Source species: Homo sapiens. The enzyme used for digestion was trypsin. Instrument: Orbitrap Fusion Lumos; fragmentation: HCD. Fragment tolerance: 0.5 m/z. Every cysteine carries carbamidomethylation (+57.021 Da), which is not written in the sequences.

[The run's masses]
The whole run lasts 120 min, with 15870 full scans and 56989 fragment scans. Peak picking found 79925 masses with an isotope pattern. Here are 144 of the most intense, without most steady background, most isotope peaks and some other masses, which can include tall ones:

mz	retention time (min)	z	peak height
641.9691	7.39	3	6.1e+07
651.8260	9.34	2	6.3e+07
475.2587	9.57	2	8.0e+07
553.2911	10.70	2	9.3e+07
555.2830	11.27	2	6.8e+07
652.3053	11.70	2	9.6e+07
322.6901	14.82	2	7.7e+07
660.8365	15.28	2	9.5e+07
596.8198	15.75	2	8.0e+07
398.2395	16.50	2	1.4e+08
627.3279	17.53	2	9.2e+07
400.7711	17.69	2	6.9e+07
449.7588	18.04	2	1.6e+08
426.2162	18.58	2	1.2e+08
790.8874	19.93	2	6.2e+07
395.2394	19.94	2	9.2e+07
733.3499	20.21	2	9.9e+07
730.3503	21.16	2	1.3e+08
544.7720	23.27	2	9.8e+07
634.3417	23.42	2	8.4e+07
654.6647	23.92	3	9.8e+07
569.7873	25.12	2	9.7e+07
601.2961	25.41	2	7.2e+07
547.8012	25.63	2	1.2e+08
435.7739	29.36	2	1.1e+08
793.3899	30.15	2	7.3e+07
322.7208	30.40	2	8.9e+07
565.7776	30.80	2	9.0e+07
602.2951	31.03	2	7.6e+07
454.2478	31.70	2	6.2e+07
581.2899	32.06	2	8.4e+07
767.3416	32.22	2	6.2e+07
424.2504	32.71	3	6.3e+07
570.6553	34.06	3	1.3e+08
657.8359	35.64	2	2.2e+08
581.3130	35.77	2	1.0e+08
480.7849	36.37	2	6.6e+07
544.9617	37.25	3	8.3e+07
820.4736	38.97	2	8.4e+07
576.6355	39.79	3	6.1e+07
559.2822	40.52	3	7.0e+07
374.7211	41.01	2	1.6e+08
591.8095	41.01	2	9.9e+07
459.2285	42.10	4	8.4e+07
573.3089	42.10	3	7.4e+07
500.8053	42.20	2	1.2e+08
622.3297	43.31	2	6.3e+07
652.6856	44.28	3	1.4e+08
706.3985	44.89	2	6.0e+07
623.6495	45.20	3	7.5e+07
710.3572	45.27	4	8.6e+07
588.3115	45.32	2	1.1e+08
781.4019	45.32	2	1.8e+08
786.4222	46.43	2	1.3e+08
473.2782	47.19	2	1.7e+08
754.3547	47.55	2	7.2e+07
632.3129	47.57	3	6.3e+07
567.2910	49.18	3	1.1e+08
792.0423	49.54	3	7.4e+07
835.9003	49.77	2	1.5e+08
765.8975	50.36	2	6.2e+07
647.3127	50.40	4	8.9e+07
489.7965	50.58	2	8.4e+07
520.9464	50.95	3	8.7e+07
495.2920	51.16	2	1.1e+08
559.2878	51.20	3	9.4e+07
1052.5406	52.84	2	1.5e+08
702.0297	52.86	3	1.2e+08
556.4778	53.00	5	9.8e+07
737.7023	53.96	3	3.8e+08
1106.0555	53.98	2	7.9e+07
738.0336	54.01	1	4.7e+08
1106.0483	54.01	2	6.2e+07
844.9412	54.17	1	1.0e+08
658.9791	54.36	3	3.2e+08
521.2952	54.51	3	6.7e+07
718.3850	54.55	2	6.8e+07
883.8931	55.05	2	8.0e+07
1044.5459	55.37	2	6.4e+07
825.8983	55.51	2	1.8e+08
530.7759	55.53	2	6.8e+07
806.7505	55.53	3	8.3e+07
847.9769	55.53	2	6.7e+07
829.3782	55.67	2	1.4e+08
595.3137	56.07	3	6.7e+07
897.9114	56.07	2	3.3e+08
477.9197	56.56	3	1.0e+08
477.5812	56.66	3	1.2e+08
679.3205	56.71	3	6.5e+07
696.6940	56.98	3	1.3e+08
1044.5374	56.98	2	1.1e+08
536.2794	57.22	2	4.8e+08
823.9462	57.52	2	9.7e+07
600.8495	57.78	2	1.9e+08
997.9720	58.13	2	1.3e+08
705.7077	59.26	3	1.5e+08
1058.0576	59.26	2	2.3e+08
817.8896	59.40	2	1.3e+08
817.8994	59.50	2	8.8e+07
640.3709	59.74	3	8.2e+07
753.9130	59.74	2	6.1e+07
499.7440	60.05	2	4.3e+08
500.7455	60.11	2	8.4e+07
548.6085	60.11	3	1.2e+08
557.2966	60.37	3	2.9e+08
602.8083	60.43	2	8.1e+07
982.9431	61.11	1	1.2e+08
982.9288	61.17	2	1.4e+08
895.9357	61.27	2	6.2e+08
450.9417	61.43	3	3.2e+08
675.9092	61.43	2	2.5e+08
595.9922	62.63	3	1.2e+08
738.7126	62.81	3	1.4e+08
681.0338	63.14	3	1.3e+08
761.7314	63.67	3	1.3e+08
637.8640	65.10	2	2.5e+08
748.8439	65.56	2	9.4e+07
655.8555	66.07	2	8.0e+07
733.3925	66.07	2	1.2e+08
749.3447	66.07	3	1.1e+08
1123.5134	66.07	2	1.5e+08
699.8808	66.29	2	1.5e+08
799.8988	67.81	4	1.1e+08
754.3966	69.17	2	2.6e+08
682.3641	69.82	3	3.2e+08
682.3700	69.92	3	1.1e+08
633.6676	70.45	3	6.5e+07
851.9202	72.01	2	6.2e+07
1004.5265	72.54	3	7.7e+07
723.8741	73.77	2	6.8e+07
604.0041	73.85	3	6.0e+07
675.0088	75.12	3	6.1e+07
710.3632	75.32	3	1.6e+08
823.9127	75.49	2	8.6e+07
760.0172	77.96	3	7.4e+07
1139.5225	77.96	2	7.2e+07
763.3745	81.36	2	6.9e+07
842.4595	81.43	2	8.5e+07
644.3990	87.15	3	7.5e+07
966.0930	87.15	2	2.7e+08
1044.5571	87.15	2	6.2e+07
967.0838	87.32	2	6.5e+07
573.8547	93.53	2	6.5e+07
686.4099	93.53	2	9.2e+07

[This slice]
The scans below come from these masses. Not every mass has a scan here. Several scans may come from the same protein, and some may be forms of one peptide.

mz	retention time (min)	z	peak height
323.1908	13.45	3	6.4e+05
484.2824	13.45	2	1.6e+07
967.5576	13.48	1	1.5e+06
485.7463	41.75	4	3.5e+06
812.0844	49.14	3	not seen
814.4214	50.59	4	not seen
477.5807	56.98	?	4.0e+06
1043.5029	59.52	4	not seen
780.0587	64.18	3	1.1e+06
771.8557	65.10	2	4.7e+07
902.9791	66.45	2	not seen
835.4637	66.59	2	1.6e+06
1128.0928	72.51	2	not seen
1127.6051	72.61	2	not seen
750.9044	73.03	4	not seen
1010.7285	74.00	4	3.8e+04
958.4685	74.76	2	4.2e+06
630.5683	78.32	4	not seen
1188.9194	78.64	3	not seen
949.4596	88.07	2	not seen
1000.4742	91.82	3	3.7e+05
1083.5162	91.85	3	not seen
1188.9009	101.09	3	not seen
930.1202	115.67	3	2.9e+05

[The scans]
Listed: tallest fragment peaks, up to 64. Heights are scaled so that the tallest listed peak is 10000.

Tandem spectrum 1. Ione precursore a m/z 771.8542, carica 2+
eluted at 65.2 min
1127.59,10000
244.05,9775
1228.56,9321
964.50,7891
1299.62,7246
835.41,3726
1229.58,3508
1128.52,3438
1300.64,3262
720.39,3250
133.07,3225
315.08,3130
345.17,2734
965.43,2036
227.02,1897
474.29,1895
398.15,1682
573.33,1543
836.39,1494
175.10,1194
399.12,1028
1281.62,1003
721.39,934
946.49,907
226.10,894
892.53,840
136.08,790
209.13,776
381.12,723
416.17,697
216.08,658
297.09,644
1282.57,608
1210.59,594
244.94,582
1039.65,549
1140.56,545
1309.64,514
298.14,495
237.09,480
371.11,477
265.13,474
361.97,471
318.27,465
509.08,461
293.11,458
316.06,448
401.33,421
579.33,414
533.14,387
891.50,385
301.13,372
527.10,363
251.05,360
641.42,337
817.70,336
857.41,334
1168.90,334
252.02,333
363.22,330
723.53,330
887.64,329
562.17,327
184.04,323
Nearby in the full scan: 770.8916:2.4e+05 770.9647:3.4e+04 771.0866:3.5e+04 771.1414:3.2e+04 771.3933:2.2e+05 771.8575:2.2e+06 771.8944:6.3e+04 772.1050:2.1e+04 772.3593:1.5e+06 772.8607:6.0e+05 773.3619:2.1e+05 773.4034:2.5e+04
Annotation:
1127.59 y(9)
244.05 b(2)
1228.56 y(10)
964.50 y(8)
1299.62 y(11)
835.41 y(7)
1229.58 y(10) isotope
1128.52 y(9) isotope
1300.64 y(11) isotope
720.39 y(6)
315.08 b(3)
345.17 y(3)
965.43 y(8) isotope
227.02 b(2)-NH3
474.29 y(4)
398.15 b(4)-H2O
573.33 y(5)
836.39 y(7) isotope
175.10 y(1)
1281.62 y(11)-H2O
721.39 y(6) isotope
946.49 y(8)-H2O
226.10 b(2)-H2O
136.08 imm Y
416.17 b(4)
216.08 a(2)
297.09 b(3)-H2O
1210.59 y(10)-H2O
579.33 b(5)
562.17 b(5)-NH3
Possible identities:
  DQATYEDFVEGLR	0.99

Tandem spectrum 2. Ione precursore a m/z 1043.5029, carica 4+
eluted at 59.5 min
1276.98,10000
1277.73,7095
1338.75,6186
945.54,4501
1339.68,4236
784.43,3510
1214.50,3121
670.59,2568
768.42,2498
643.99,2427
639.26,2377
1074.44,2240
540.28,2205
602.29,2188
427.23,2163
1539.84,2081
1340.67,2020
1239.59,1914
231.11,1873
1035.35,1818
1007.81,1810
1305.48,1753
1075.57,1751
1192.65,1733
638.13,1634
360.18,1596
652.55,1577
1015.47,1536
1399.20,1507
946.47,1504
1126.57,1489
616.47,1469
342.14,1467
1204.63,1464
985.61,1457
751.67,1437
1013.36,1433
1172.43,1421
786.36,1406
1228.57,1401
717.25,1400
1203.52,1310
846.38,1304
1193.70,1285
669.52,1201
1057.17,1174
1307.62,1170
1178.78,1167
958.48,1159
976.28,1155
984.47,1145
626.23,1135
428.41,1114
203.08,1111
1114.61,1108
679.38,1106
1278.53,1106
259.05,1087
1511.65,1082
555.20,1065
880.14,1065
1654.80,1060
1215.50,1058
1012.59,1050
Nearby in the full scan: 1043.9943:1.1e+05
Annotation:
1276.98 y(23)²⁺
1338.75 y(12)
945.54 b(8)
1339.68 y(12) isotope
784.43 y(7)
1074.44 b(9)
602.29 b(10)²⁺
1539.84 y(29)-H2O²⁺
231.11 b(2)
1075.57 b(9) isotope
1192.65 y(21)²⁺
360.18 b(3)
946.47 b(8) isotope
616.47 y(5)
342.14 b(3)-H2O or y(3)-NH3
717.25 b(6) or b(13)²⁺
1203.52 b(10)
846.38 b(7)
669.52 y(6)-H2O
1307.62 b(24)-H2O²⁺
958.48 b(18)²⁺
984.47 y(9)
203.08 a(2)
Possible identities:
  TEEQKTEVEETAGSVPAEELVEMDAEPQEAEPAKELVK picked at isotope +1	0.55
  TEEQKTEVEETAGSVPAEELVEMDAEPQ(+0.98)EAEPAKELVK	0.25
  none of these	0.20
A deamidated peptide is hard to tell from a heavier isotope of the unmodified one.

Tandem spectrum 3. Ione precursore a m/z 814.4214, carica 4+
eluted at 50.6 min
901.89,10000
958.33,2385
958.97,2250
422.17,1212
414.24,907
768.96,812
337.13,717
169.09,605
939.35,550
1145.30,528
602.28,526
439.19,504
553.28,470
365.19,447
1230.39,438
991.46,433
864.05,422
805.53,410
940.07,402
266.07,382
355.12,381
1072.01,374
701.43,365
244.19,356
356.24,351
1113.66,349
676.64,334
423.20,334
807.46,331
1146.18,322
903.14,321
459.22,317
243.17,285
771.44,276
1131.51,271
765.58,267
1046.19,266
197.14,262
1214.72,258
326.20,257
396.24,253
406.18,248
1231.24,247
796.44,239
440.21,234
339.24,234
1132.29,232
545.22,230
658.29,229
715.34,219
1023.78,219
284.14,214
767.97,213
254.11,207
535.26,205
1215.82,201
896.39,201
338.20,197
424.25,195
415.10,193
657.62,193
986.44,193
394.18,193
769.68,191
Annotation: none made
Possible identities: no peptide assigned

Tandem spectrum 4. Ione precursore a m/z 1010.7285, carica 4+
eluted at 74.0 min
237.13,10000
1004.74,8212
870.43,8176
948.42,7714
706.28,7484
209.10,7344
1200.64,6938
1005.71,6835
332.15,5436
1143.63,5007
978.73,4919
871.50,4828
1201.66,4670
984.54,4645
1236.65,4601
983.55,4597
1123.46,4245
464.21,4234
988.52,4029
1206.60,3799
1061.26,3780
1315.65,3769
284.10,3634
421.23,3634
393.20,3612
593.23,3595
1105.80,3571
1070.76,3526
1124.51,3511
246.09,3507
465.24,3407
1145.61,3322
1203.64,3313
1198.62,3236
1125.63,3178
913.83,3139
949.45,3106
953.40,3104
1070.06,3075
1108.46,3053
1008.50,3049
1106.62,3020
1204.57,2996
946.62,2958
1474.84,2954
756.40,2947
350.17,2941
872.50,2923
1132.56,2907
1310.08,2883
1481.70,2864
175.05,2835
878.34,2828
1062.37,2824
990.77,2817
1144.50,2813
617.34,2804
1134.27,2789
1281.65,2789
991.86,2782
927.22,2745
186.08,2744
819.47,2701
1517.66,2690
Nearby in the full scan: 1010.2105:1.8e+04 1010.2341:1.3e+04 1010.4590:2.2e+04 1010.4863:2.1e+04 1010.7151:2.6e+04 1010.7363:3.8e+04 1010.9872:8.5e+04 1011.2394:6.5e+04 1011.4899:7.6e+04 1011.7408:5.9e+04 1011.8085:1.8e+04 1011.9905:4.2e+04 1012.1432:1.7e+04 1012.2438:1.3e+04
Annotation:
237.13 b(2)
1004.74 b(18)²⁺
870.43 y(7)
209.10 a(2)
1200.64 y(10)
1143.63 y(9)
871.50 y(7) isotope
1201.66 y(10) isotope
983.55 y(8)
464.21 y(4)
421.23 b(4)
393.20 y(3)
593.23 y(5)
1105.80 b(20)²⁺
246.09 y(2)
1070.06 b(19)²⁺
756.40 y(6)
350.17 b(3)
1144.50 y(9) isotope
617.34 b(6)-H2O
1134.27 b(21)²⁺
Possible identities:
  HVLATLGEKMKEEEVEALMAGQEDSNGCINYEAFVK	0.99

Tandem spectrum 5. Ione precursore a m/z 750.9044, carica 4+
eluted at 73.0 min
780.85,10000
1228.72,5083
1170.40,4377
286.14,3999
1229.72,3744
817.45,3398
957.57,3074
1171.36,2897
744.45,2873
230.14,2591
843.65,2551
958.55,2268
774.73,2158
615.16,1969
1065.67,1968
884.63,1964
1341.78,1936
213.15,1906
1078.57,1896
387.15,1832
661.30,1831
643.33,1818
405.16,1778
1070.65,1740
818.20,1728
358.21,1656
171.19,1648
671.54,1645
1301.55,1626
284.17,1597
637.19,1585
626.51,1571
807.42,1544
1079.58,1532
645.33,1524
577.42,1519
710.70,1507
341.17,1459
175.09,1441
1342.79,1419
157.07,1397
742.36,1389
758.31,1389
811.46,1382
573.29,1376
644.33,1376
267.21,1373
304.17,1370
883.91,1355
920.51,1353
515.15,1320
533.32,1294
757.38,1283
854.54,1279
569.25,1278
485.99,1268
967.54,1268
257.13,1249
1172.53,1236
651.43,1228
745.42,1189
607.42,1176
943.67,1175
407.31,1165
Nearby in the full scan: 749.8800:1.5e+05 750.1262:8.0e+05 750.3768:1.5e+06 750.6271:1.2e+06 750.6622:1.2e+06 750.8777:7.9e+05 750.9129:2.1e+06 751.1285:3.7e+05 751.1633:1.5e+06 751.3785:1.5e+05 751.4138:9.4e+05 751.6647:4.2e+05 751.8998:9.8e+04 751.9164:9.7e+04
Annotation:
780.85 y(21)³⁺
1228.72 y(11)
1170.40 y(21)²⁺
286.14 b(3)-H2O
1229.72 y(11) isotope
957.57 y(8)
744.45 y(6)
843.65 y(7)
1065.67 y(19)²⁺
884.63 y(16)²⁺
1341.78 y(12)
387.15 b(4)-H2O
661.30 b(6)
643.33 b(6)-H2O
405.16 b(4)
1070.65 y(9)
671.54 y(12)²⁺
175.09 b(2)
1342.79 y(12) isotope
157.07 b(2)-H2O
758.31 b(7)
304.17 b(3)
515.15 b(5)-H2O
533.32 b(5)
485.99 y(13)³⁺
745.42 y(6) isotope
607.42 y(5)
407.31 y(3)
Possible identities:
  SSETQQPLSFKPN(+0.98)TLIGTLNVHTVFLK	0.65
  SSETQQPLSFKPNTLIGTLN(+0.98)VHTVFLK	0.15
  none of these	0.20
Same sequence; the site is what is uncertain.

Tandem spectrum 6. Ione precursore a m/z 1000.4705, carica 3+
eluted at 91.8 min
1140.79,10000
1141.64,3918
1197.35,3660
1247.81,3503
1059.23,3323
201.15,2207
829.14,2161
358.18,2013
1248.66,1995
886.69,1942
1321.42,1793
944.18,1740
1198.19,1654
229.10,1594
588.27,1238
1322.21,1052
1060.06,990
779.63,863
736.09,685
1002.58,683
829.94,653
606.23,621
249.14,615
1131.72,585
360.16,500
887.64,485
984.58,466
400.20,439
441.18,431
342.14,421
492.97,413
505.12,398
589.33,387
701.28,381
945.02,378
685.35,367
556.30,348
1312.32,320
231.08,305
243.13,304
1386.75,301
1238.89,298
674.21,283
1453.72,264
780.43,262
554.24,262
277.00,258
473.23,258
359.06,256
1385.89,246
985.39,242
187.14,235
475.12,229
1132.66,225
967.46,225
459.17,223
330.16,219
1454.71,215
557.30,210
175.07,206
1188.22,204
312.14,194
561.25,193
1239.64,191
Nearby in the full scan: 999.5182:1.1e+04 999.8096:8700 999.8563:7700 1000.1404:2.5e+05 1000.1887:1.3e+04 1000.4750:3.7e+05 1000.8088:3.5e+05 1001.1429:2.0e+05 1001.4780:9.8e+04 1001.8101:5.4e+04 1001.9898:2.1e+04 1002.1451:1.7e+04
Annotation:
1140.79 y(19)²⁺
1197.35 y(20)²⁺
1247.81 y(21)²⁺
1059.23 y(18)²⁺
201.15 a(2)
829.14 y(14)²⁺
358.18 b(3)
886.69 y(15)²⁺
1321.42 y(22)²⁺
944.18 y(16)²⁺
229.10 b(2)
588.27 b(5)-H2O
779.63 y(13)²⁺
736.09 y(12)²⁺
606.23 b(5)
984.58 y(8)
400.20 y(3)
492.97 y(8)²⁺
505.12 b(4)
589.33 b(5)-H2O isotope
701.28 b(6)-H2O
685.35 y(5)
556.30 y(4)
1453.72 y(12)-NH3
359.06 b(3) isotope
1385.89 y(23)²⁺
985.39 y(8) isotope
967.46 y(8)-NH3
330.16 a(3)
1454.71 y(12)-NH3 isotope
175.07 y(1)
Possible identities:
  DLEFTIYDDDDVSPFLEGLEERPQR picked at isotope +1	0.90

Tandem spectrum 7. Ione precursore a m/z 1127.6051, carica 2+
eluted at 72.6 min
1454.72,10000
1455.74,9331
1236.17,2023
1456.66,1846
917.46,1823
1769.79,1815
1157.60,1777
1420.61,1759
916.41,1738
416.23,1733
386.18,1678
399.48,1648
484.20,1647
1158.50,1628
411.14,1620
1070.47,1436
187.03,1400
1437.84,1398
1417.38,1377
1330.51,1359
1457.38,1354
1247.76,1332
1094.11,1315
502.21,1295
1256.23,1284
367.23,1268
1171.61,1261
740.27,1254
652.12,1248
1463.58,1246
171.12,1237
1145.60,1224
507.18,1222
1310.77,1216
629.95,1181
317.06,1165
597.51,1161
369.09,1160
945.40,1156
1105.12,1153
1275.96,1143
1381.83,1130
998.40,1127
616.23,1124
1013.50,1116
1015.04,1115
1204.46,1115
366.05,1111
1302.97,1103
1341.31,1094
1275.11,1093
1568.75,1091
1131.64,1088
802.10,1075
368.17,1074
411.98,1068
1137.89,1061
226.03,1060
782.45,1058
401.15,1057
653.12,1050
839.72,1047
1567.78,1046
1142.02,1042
Annotation:
1454.72 y(13)
1455.74 y(13) isotope
1769.79 y(16)
1157.60 y(10)
386.18 b(4)
1158.50 y(10) isotope
411.14 y(3)
740.27 y(6)
171.12 b(2)
369.09 b(4)-NH3
998.40 b(10)
1568.75 y(14) isotope
782.45 b(8)-H2O
1567.78 y(14)
Possible identities:
  LGQSVTTIPTVGFNVETVTYK	0.99

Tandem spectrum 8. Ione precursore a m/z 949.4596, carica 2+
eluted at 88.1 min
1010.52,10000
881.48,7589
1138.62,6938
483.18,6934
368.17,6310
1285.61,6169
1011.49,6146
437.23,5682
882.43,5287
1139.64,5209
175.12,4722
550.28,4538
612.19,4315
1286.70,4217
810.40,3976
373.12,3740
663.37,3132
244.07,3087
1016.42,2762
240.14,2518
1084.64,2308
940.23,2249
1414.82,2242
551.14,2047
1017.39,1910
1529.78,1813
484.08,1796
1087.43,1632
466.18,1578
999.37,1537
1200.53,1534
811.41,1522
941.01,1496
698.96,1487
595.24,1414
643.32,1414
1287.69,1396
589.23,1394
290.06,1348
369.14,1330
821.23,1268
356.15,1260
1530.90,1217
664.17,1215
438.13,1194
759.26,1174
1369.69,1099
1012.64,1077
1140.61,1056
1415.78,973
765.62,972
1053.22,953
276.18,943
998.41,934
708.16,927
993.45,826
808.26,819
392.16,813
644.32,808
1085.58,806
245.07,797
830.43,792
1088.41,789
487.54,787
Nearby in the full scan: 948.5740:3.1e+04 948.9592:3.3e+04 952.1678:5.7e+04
Annotation:
1010.52 y(8)
881.48 y(7)
1138.62 y(9)
1285.61 y(10)
1011.49 y(8) isotope
437.23 y(3)
882.43 y(7) isotope
1139.64 y(9) isotope
175.12 y(1)
550.28 y(4)
1286.70 y(10) isotope
810.40 y(6)
663.37 y(5)
240.14 b(2)-H2O
1414.82 y(11)
551.14 y(4) isotope
1529.78 y(12)
466.18 b(4)-H2O
999.37 b(8)-H2O
811.41 y(6) isotope
698.96 y(11)-H2O²⁺
595.24 b(5)-H2O
643.32 y(10)²⁺
290.06 y(2)
369.14 b(3)
821.23 y(13)²⁺
1530.90 y(12) isotope
664.17 y(5) isotope
438.13 y(3) isotope
1415.78 y(11) isotope
765.62 y(12)²⁺
708.16 y(11)²⁺
993.45 y(8)-NH3
1088.41 b(9)
Possible identities:
  EQQ(-17.03)DEFKEAFLLFDR	0.40
  none of these	0.60

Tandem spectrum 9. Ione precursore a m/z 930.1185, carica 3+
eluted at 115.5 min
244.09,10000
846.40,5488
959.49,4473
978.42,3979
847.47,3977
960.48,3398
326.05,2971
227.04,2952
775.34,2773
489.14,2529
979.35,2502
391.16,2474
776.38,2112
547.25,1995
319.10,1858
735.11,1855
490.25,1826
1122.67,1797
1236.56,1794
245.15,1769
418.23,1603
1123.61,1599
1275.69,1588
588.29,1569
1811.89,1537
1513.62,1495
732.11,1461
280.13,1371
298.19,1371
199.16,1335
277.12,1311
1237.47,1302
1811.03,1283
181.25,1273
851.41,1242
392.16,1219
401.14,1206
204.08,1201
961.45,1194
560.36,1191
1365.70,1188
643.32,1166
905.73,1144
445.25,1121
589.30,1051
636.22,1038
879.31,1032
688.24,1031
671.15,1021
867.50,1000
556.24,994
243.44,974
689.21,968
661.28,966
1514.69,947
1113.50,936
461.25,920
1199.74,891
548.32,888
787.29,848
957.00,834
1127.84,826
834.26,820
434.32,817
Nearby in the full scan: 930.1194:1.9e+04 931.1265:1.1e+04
Annotation:
244.09 b(2)
846.40 y(8)
959.49 y(9)
978.42 b(8)
960.48 y(9) isotope
227.04 b(2)-NH3
775.34 y(7)
979.35 b(8) isotope
391.16 b(3)
547.25 y(5)
319.10 y(3)
1122.67 y(10)
1236.56 y(11)
418.23 y(4)
1123.61 y(10) isotope
1275.69 b(11)
1237.47 y(11) isotope
851.41 a(7)
401.14 y(4)-NH3
204.08 y(2)
1365.70 y(12)
643.32 y(6)-NH3
905.73 y(16)²⁺
879.31 b(7)
548.32 y(5) isotope
Possible identities:
  DQFPEVYVPTVFENYIADIEVDGK picked at isotope +1	0.85
  none of these	0.15

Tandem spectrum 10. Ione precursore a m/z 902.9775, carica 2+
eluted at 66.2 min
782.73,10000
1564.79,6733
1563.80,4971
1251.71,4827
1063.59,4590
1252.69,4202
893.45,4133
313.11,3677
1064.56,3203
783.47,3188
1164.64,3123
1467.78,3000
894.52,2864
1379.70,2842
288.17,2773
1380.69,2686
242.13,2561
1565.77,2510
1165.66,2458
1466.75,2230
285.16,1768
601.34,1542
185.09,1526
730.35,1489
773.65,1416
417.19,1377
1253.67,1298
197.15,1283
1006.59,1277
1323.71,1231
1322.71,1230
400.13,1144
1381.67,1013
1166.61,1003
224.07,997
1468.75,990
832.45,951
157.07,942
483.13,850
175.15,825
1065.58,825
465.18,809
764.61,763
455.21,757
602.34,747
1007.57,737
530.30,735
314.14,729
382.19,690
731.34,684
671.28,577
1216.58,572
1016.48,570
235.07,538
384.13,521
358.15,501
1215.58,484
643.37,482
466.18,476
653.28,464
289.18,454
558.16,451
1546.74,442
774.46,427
Annotation:
782.73 y(15)²⁺
1563.80 y(15)
1251.71 y(11)
1063.59 y(9)
1252.69 y(11) isotope
893.45 y(7)
1064.56 y(9) isotope
1164.64 y(10)
894.52 y(7) isotope
1379.70 y(13)
288.17 y(2)
1380.69 y(13) isotope
242.13 b(3)
1165.66 y(10) isotope
1466.75 y(14)
601.34 y(5)
730.35 y(6)
417.19 y(3)
1006.59 y(8)
1323.71 y(12) isotope
1322.71 y(12)
400.13 y(3)-NH3
224.07 b(3)-H2O
157.07 y(1)-H2O
483.13 b(6)
175.15 y(1)
465.18 b(6)-H2O
455.21 a(6)
602.34 y(5) isotope
1007.57 y(8) isotope
530.30 y(4)
731.34 y(6) isotope
1546.74 y(15)-NH3
Possible identities:
  AAVPSGASTGIYEALELR	0.99

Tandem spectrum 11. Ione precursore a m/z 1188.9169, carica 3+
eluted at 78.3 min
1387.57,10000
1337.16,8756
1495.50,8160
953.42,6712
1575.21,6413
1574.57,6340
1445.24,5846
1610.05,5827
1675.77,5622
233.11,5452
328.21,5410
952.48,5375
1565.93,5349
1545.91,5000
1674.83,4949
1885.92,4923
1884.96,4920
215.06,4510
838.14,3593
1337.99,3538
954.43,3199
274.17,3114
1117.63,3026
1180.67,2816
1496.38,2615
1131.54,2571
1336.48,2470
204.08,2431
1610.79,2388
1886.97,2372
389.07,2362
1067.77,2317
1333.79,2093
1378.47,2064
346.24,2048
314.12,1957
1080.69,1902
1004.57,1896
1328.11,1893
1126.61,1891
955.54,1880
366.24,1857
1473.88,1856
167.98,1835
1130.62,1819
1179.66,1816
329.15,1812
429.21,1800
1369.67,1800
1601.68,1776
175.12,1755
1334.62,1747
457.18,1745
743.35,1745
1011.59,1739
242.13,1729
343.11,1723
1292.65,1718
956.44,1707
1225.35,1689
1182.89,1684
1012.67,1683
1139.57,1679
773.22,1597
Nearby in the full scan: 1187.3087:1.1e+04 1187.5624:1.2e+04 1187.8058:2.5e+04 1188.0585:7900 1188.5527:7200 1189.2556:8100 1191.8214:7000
Annotation:
1387.57 y(24)²⁺ or b(14)-H2O
1337.16 y(23)²⁺
1495.50 y(26)²⁺
1574.57 y(28)²⁺
1610.05 y(29)²⁺
1675.77 y(14) isotope
233.11 b(2)
328.21 b(3)-H2O
1545.91 y(27)²⁺
1674.83 y(14)
1885.92 y(16) isotope
1884.96 y(16)
215.06 b(2)-H2O
838.14 y(14)²⁺
274.17 y(2)
1117.63 y(9)
346.24 b(3)
1004.57 y(8)
1130.62 y(19)²⁺
175.12 y(1)
457.18 b(5)-NH3
743.35 y(6)
1011.59 y(17)²⁺
1182.89 prec-H2O³⁺
Possible identities:
  MTIAGTTDTPTDVTHHPIPSEEDINFILNEVR picked at isotope +1	0.40
  none of these	0.60

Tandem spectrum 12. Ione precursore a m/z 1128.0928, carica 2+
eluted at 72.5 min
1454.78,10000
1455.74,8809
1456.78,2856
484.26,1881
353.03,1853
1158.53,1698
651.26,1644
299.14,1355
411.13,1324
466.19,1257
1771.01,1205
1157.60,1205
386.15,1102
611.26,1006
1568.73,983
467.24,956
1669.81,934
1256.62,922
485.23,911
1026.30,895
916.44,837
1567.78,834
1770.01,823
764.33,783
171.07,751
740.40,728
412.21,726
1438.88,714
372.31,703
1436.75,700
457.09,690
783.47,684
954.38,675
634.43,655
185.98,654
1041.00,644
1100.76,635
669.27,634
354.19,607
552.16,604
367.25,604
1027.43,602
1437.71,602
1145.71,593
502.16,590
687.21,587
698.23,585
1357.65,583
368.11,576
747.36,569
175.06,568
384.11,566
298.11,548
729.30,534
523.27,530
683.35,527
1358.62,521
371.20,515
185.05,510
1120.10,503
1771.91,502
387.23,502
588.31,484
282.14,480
Compared with scan 7, the neutral mass is about 0.98 Da heavier. Recurring here: scan 7's b(2), b(4), y(3) and y(6).
Annotation:
1455.74 y(13)
1456.78 y(13) isotope
1158.53 y(10)
299.14 b(3)
411.13 y(3)
1771.01 y(16)
386.15 b(4)
611.26 y(5)
1568.73 y(14)
1669.81 y(15)
485.23 b(5)
171.07 b(2)
740.40 y(6)
783.47 b(8)-NH3
954.38 y(8)
669.27 b(7)-H2O
687.21 b(7)
1771.91 y(16) isotope
282.14 b(3)-NH3
Possible identities:
  LGQSVTTIPTVGFN(+0.98)VETVTYK	0.70
  none of these	0.30

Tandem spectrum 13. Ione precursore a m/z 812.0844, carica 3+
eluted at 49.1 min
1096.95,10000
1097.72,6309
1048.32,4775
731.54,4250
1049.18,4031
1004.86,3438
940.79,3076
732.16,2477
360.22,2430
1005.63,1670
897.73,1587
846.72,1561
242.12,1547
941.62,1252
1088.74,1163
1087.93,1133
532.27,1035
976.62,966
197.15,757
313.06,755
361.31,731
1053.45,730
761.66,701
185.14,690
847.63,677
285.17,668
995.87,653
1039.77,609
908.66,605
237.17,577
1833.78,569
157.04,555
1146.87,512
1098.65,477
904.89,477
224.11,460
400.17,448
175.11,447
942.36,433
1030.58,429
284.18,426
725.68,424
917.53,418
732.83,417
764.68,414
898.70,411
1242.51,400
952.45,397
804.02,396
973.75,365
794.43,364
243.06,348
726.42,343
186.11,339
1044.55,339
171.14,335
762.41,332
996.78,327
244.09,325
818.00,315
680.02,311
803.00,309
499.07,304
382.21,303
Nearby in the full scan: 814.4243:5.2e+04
Annotation:
1096.95 y(21)²⁺
1048.32 y(20)²⁺
731.54 y(21)³⁺
1004.86 y(19)²⁺
940.79 y(17)²⁺
360.22 y(3)
846.72 y(15)²⁺
242.12 b(3)
1087.93 y(21)-H2O²⁺ or y(21)-NH3²⁺
532.27 y(5)
361.31 y(3) isotope
761.66 y(13)²⁺
157.04 y(1)-H2O
224.11 b(3)-H2O
175.11 y(1)
764.68 y(22)³⁺
818.00 y(14)²⁺
680.02 y(12)²⁺
Possible identities:
  AAVPSGASTGIYEALELRDGDKGR picked at isotope +1	0.50
  AAVPSGASTGIYEALELR(+0.98)DGDKGR	0.10
  none of these	0.40
A deamidated peptide is hard to tell from a heavier isotope of the unmodified one.

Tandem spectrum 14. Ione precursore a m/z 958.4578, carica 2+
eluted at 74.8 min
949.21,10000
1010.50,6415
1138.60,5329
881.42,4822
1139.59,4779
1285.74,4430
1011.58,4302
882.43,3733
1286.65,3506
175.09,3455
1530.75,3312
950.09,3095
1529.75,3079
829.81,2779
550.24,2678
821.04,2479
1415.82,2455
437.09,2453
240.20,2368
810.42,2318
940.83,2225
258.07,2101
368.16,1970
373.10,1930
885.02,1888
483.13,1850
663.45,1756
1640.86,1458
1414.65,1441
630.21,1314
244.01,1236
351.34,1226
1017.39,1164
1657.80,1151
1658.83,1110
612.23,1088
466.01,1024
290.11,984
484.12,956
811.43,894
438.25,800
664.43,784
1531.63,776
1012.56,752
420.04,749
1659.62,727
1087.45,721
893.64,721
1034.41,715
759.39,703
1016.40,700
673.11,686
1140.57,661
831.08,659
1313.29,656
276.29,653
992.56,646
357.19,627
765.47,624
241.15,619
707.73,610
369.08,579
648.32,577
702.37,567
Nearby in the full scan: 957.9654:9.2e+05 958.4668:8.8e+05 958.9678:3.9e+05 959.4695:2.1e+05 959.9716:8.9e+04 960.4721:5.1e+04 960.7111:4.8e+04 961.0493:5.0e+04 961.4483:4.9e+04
Annotation:
949.21 prec-H2O²⁺
1010.50 y(8)
1138.60 y(9)
881.42 y(7)
1139.59 y(9) isotope
1285.74 y(10)
1011.58 y(8) isotope
1286.65 y(10) isotope
175.09 y(1)
1530.75 y(12) isotope
1529.75 y(12)
829.81 y(13)²⁺
550.24 y(4)
437.09 y(3)
240.20 b(2)-H2O
810.42 y(6)
258.07 b(2)
368.16 b(3)-H2O
483.13 b(4)-H2O
663.45 y(5)
1640.86 y(13)-NH3
1414.65 y(11)
630.21 b(5)
1017.39 b(8)-NH3
1657.80 y(13)
1658.83 y(13) isotope
612.23 b(5)-H2O
290.11 y(2)
811.43 y(6) isotope
438.25 y(3) isotope
664.43 y(5) isotope
420.04 y(3)-NH3
1087.45 b(9)-H2O
893.64 y(14)²⁺
1034.41 b(8)
759.39 b(6)-H2O
1016.40 b(8)-H2O
992.56 y(8)-H2O
765.47 y(12)²⁺
707.73 y(11)²⁺
Possible identities:
  EQQDEFKEAFLLFDR picked at isotope +1	0.90

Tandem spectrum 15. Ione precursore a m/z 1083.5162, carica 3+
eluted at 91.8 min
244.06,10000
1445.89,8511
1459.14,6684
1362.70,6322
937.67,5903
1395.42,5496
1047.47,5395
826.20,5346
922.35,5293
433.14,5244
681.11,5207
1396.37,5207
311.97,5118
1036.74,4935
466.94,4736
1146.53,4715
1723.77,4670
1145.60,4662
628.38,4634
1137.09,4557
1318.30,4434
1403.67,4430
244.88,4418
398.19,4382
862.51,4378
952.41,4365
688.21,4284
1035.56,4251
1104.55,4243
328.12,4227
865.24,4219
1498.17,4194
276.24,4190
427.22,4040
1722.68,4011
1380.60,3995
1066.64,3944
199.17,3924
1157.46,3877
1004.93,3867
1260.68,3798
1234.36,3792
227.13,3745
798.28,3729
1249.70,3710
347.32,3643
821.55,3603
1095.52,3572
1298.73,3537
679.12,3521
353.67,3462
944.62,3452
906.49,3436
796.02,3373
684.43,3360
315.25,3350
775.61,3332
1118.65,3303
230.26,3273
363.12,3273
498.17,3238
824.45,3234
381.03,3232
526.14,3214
Annotation:
244.06 b(2)
1047.47 y(10)
1723.77 y(16) isotope
1104.55 y(11)
1722.68 y(16)
1380.60 b(25)²⁺
1157.46 b(20)²⁺
315.25 b(3)
775.61 y(7)
Possible identities:
  DQATYEDFVEGLRVFDKEGNGTVMGAELR picked at isotope +2	0.55
  DQATYEDFVEGLRVFDKEGN(+0.98)GTVMGAELR picked at isotope +1	0.10
  none of these	0.35
A deamidated peptide is hard to tell from a heavier isotope of the unmodified one.

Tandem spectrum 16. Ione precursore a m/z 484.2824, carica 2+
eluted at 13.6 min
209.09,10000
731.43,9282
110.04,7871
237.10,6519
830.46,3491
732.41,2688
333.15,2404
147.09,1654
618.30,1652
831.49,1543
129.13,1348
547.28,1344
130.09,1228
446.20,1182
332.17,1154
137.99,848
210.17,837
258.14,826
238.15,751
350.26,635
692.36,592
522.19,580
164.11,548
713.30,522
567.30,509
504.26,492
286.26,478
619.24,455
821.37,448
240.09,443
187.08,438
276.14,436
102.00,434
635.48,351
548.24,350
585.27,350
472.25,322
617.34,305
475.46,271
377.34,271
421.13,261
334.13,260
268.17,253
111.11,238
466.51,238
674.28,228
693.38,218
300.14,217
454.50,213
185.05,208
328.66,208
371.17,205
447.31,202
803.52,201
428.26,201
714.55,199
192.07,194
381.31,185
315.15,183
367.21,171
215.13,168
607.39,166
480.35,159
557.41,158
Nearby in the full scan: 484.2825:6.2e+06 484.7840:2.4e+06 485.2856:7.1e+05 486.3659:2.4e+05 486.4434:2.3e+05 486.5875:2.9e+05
Annotation:
209.09 a(2)
731.43 y(7)
237.10 b(2)
830.46 y(8)
732.41 y(7) isotope
333.15 y(3)
147.09 y(1)
618.30 y(6)
831.49 y(8) isotope
129.13 y(1)-H2O
547.28 y(5)
446.20 y(4)
332.17 b(3)-H2O
258.14 y(2)-H2O
350.26 b(3)
692.36 b(7)
522.19 b(5)
713.30 y(7)-H2O
504.26 b(5)-H2O
619.24 y(6) isotope
821.37 b(8)
276.14 y(2)
635.48 b(6)
548.24 y(5) isotope
617.34 b(6)-H2O
674.28 b(7)-H2O
693.38 b(7) isotope
447.31 y(4) isotope
428.26 y(4)-H2O
315.15 y(3)-H2O
Possible identities:
  HVLATLGEK	0.99

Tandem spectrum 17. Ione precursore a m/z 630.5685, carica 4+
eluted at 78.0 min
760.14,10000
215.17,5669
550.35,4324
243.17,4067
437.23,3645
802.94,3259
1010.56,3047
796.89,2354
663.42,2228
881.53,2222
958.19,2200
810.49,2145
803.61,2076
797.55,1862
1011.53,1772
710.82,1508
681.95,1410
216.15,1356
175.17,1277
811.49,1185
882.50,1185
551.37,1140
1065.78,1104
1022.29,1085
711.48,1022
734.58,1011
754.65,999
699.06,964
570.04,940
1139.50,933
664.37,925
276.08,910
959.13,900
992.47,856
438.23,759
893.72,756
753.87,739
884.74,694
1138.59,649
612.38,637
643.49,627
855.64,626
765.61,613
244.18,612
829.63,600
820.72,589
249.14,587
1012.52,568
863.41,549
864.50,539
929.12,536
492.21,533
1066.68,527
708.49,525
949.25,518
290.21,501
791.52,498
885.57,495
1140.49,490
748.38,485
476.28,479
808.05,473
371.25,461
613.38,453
Annotation:
760.14 y(18)³⁺
215.17 a(2)
550.35 y(4)
243.17 b(2)
437.23 y(3)
802.94 y(19)³⁺
1010.56 y(8)
663.42 y(5)
881.53 y(7)
958.19 y(15)²⁺
810.49 y(6)
1011.53 y(8) isotope
710.82 y(17)³⁺
681.95 y(16)³⁺
175.17 y(1)
811.49 y(6) isotope
882.50 y(7) isotope
551.37 y(4) isotope
1065.78 y(17)²⁺
1022.29 y(16)²⁺
699.06 y(11)-H2O²⁺
570.04 y(9)²⁺
1139.50 y(18)²⁺
664.37 y(5) isotope
992.47 y(8)-H2O
438.23 y(3) isotope
893.72 y(14)²⁺
1138.59 y(9)
643.49 y(10)²⁺
855.64 b(14)²⁺
765.61 y(12)²⁺
829.63 y(13)²⁺
929.12 b(15)²⁺
290.21 y(2)
Possible identities:
  IEFSKEQQDEFKEAFLLFDR	0.99

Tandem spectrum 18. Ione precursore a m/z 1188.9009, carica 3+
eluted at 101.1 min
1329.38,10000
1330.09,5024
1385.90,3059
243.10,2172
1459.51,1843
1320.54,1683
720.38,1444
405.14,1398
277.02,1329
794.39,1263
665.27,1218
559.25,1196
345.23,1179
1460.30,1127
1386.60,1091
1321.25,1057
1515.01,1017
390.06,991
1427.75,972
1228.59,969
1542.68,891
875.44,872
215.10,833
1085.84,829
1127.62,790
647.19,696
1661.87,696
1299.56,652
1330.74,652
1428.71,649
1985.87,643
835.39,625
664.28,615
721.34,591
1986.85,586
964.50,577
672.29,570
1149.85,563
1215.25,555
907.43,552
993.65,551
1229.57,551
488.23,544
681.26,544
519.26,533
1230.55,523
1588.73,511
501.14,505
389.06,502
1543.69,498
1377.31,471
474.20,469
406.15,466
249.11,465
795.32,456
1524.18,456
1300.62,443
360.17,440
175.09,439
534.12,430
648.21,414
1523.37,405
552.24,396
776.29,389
Annotation:
1329.38 y(23)²⁺
1385.90 y(24)²⁺
243.10 b(2)
1459.51 y(25)²⁺
1320.54 y(23)-NH3²⁺ or y(23)-H2O²⁺
720.38 y(6)
794.39 b(6)
345.23 y(3)
1515.01 y(26)-NH3²⁺
390.06 b(3)
1427.75 y(12)
1228.59 y(10)
1542.68 y(13)
215.10 a(2)
1085.84 y(19)²⁺
1127.62 y(9)
647.19 b(5)
1299.56 y(11)
1428.71 y(12) isotope
1985.87 y(17)
835.39 y(7)
721.34 y(6) isotope
1986.85 y(17) isotope
964.50 y(8)
1149.85 y(20)²⁺
1215.25 y(21)²⁺
907.43 b(7)
993.65 y(17)²⁺
1229.57 y(10) isotope
519.26 b(4)
501.14 b(4)-H2O
1543.69 y(13) isotope
474.20 y(4)
795.32 b(6) isotope
175.09 y(1)
1523.37 y(26)²⁺
776.29 b(6)-H2O
Possible identities:
  IEFEQFLPMMQAISNNKDQATYEDFVEGLR picked at isotope +1	0.80
  none of these	0.20

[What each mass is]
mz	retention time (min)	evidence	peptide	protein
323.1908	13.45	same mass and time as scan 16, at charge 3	HVLATLGEK	MYL1 (or a close relative)
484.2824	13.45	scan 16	HVLATLGEK	MYL1 (or a close relative)
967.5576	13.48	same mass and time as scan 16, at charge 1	HVLATLGEK	MYL1 (or a close relative)
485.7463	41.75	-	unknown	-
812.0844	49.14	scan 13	AAVPSGASTGIYEALELRDGDKGR picked at isotope +1 (only a guess)	ENO3, if the peptide is right
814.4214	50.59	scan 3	unknown	-
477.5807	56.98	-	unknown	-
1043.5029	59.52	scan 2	TEEQKTEVEETAGSVPAEELVEMDAEPQEAEPAKELVK picked at isotope +1 (uncertain)	AKAP12, if the peptide is right
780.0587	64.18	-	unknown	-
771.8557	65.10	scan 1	DQATYEDFVEGLR	MYL1
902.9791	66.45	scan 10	AAVPSGASTGIYEALELR	ENO3 (or a close relative)
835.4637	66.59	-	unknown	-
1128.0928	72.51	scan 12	LGQSVTTIPTVGFN(+0.98)VETVTYK (uncertain)	ARF6, if the peptide is right
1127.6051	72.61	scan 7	LGQSVTTIPTVGFNVETVTYK	ARF6
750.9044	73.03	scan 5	SSETQQPLSFKPN(+0.98)TLIGTLNVHTVFLK (uncertain)	COBL, if the peptide is right
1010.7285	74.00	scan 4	HVLATLGEKMKEEEVEALMAGQEDSNGCINYEAFVK	MYL1
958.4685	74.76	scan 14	EQQDEFKEAFLLFDR picked at isotope +1	MYL1
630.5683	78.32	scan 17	IEFSKEQQDEFKEAFLLFDR	MYL1
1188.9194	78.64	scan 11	MTIAGTTDTPTDVTHHPIPSEEDINFILNEVR picked at isotope +1 (only a guess)	GPD2, if the peptide is right
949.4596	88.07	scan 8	EQQ(-17.03)DEFKEAFLLFDR (only a guess)	MYL1, if the peptide is right
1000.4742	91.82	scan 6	DLEFTIYDDDDVSPFLEGLEERPQR picked at isotope +1	PSMA1
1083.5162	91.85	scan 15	DQATYEDFVEGLRVFDKEGNGTVMGAELR picked at isotope +2 (uncertain)	MYL1, if the peptide is right
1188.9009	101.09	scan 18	IEFEQFLPMMQAISNNKDQATYEDFVEGLR picked at isotope +1 (uncertain)	MYL1, if the peptide is right
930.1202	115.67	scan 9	DQFPEVYVPTVFENYIADIEVDGK picked at isotope +1	RHOC

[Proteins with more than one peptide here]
- Scans 1, 4, 14, 16 and 17: 5 peptides of Myosin light chain 1/3, skeletal muscle isoform (MYL1, P05976). These scans cover residues 45-64, 125-137 and 154-189 of its 194 residues. 1 of the peptides could also come from a close relative. Scans 8, 15 and 18 may belong here too.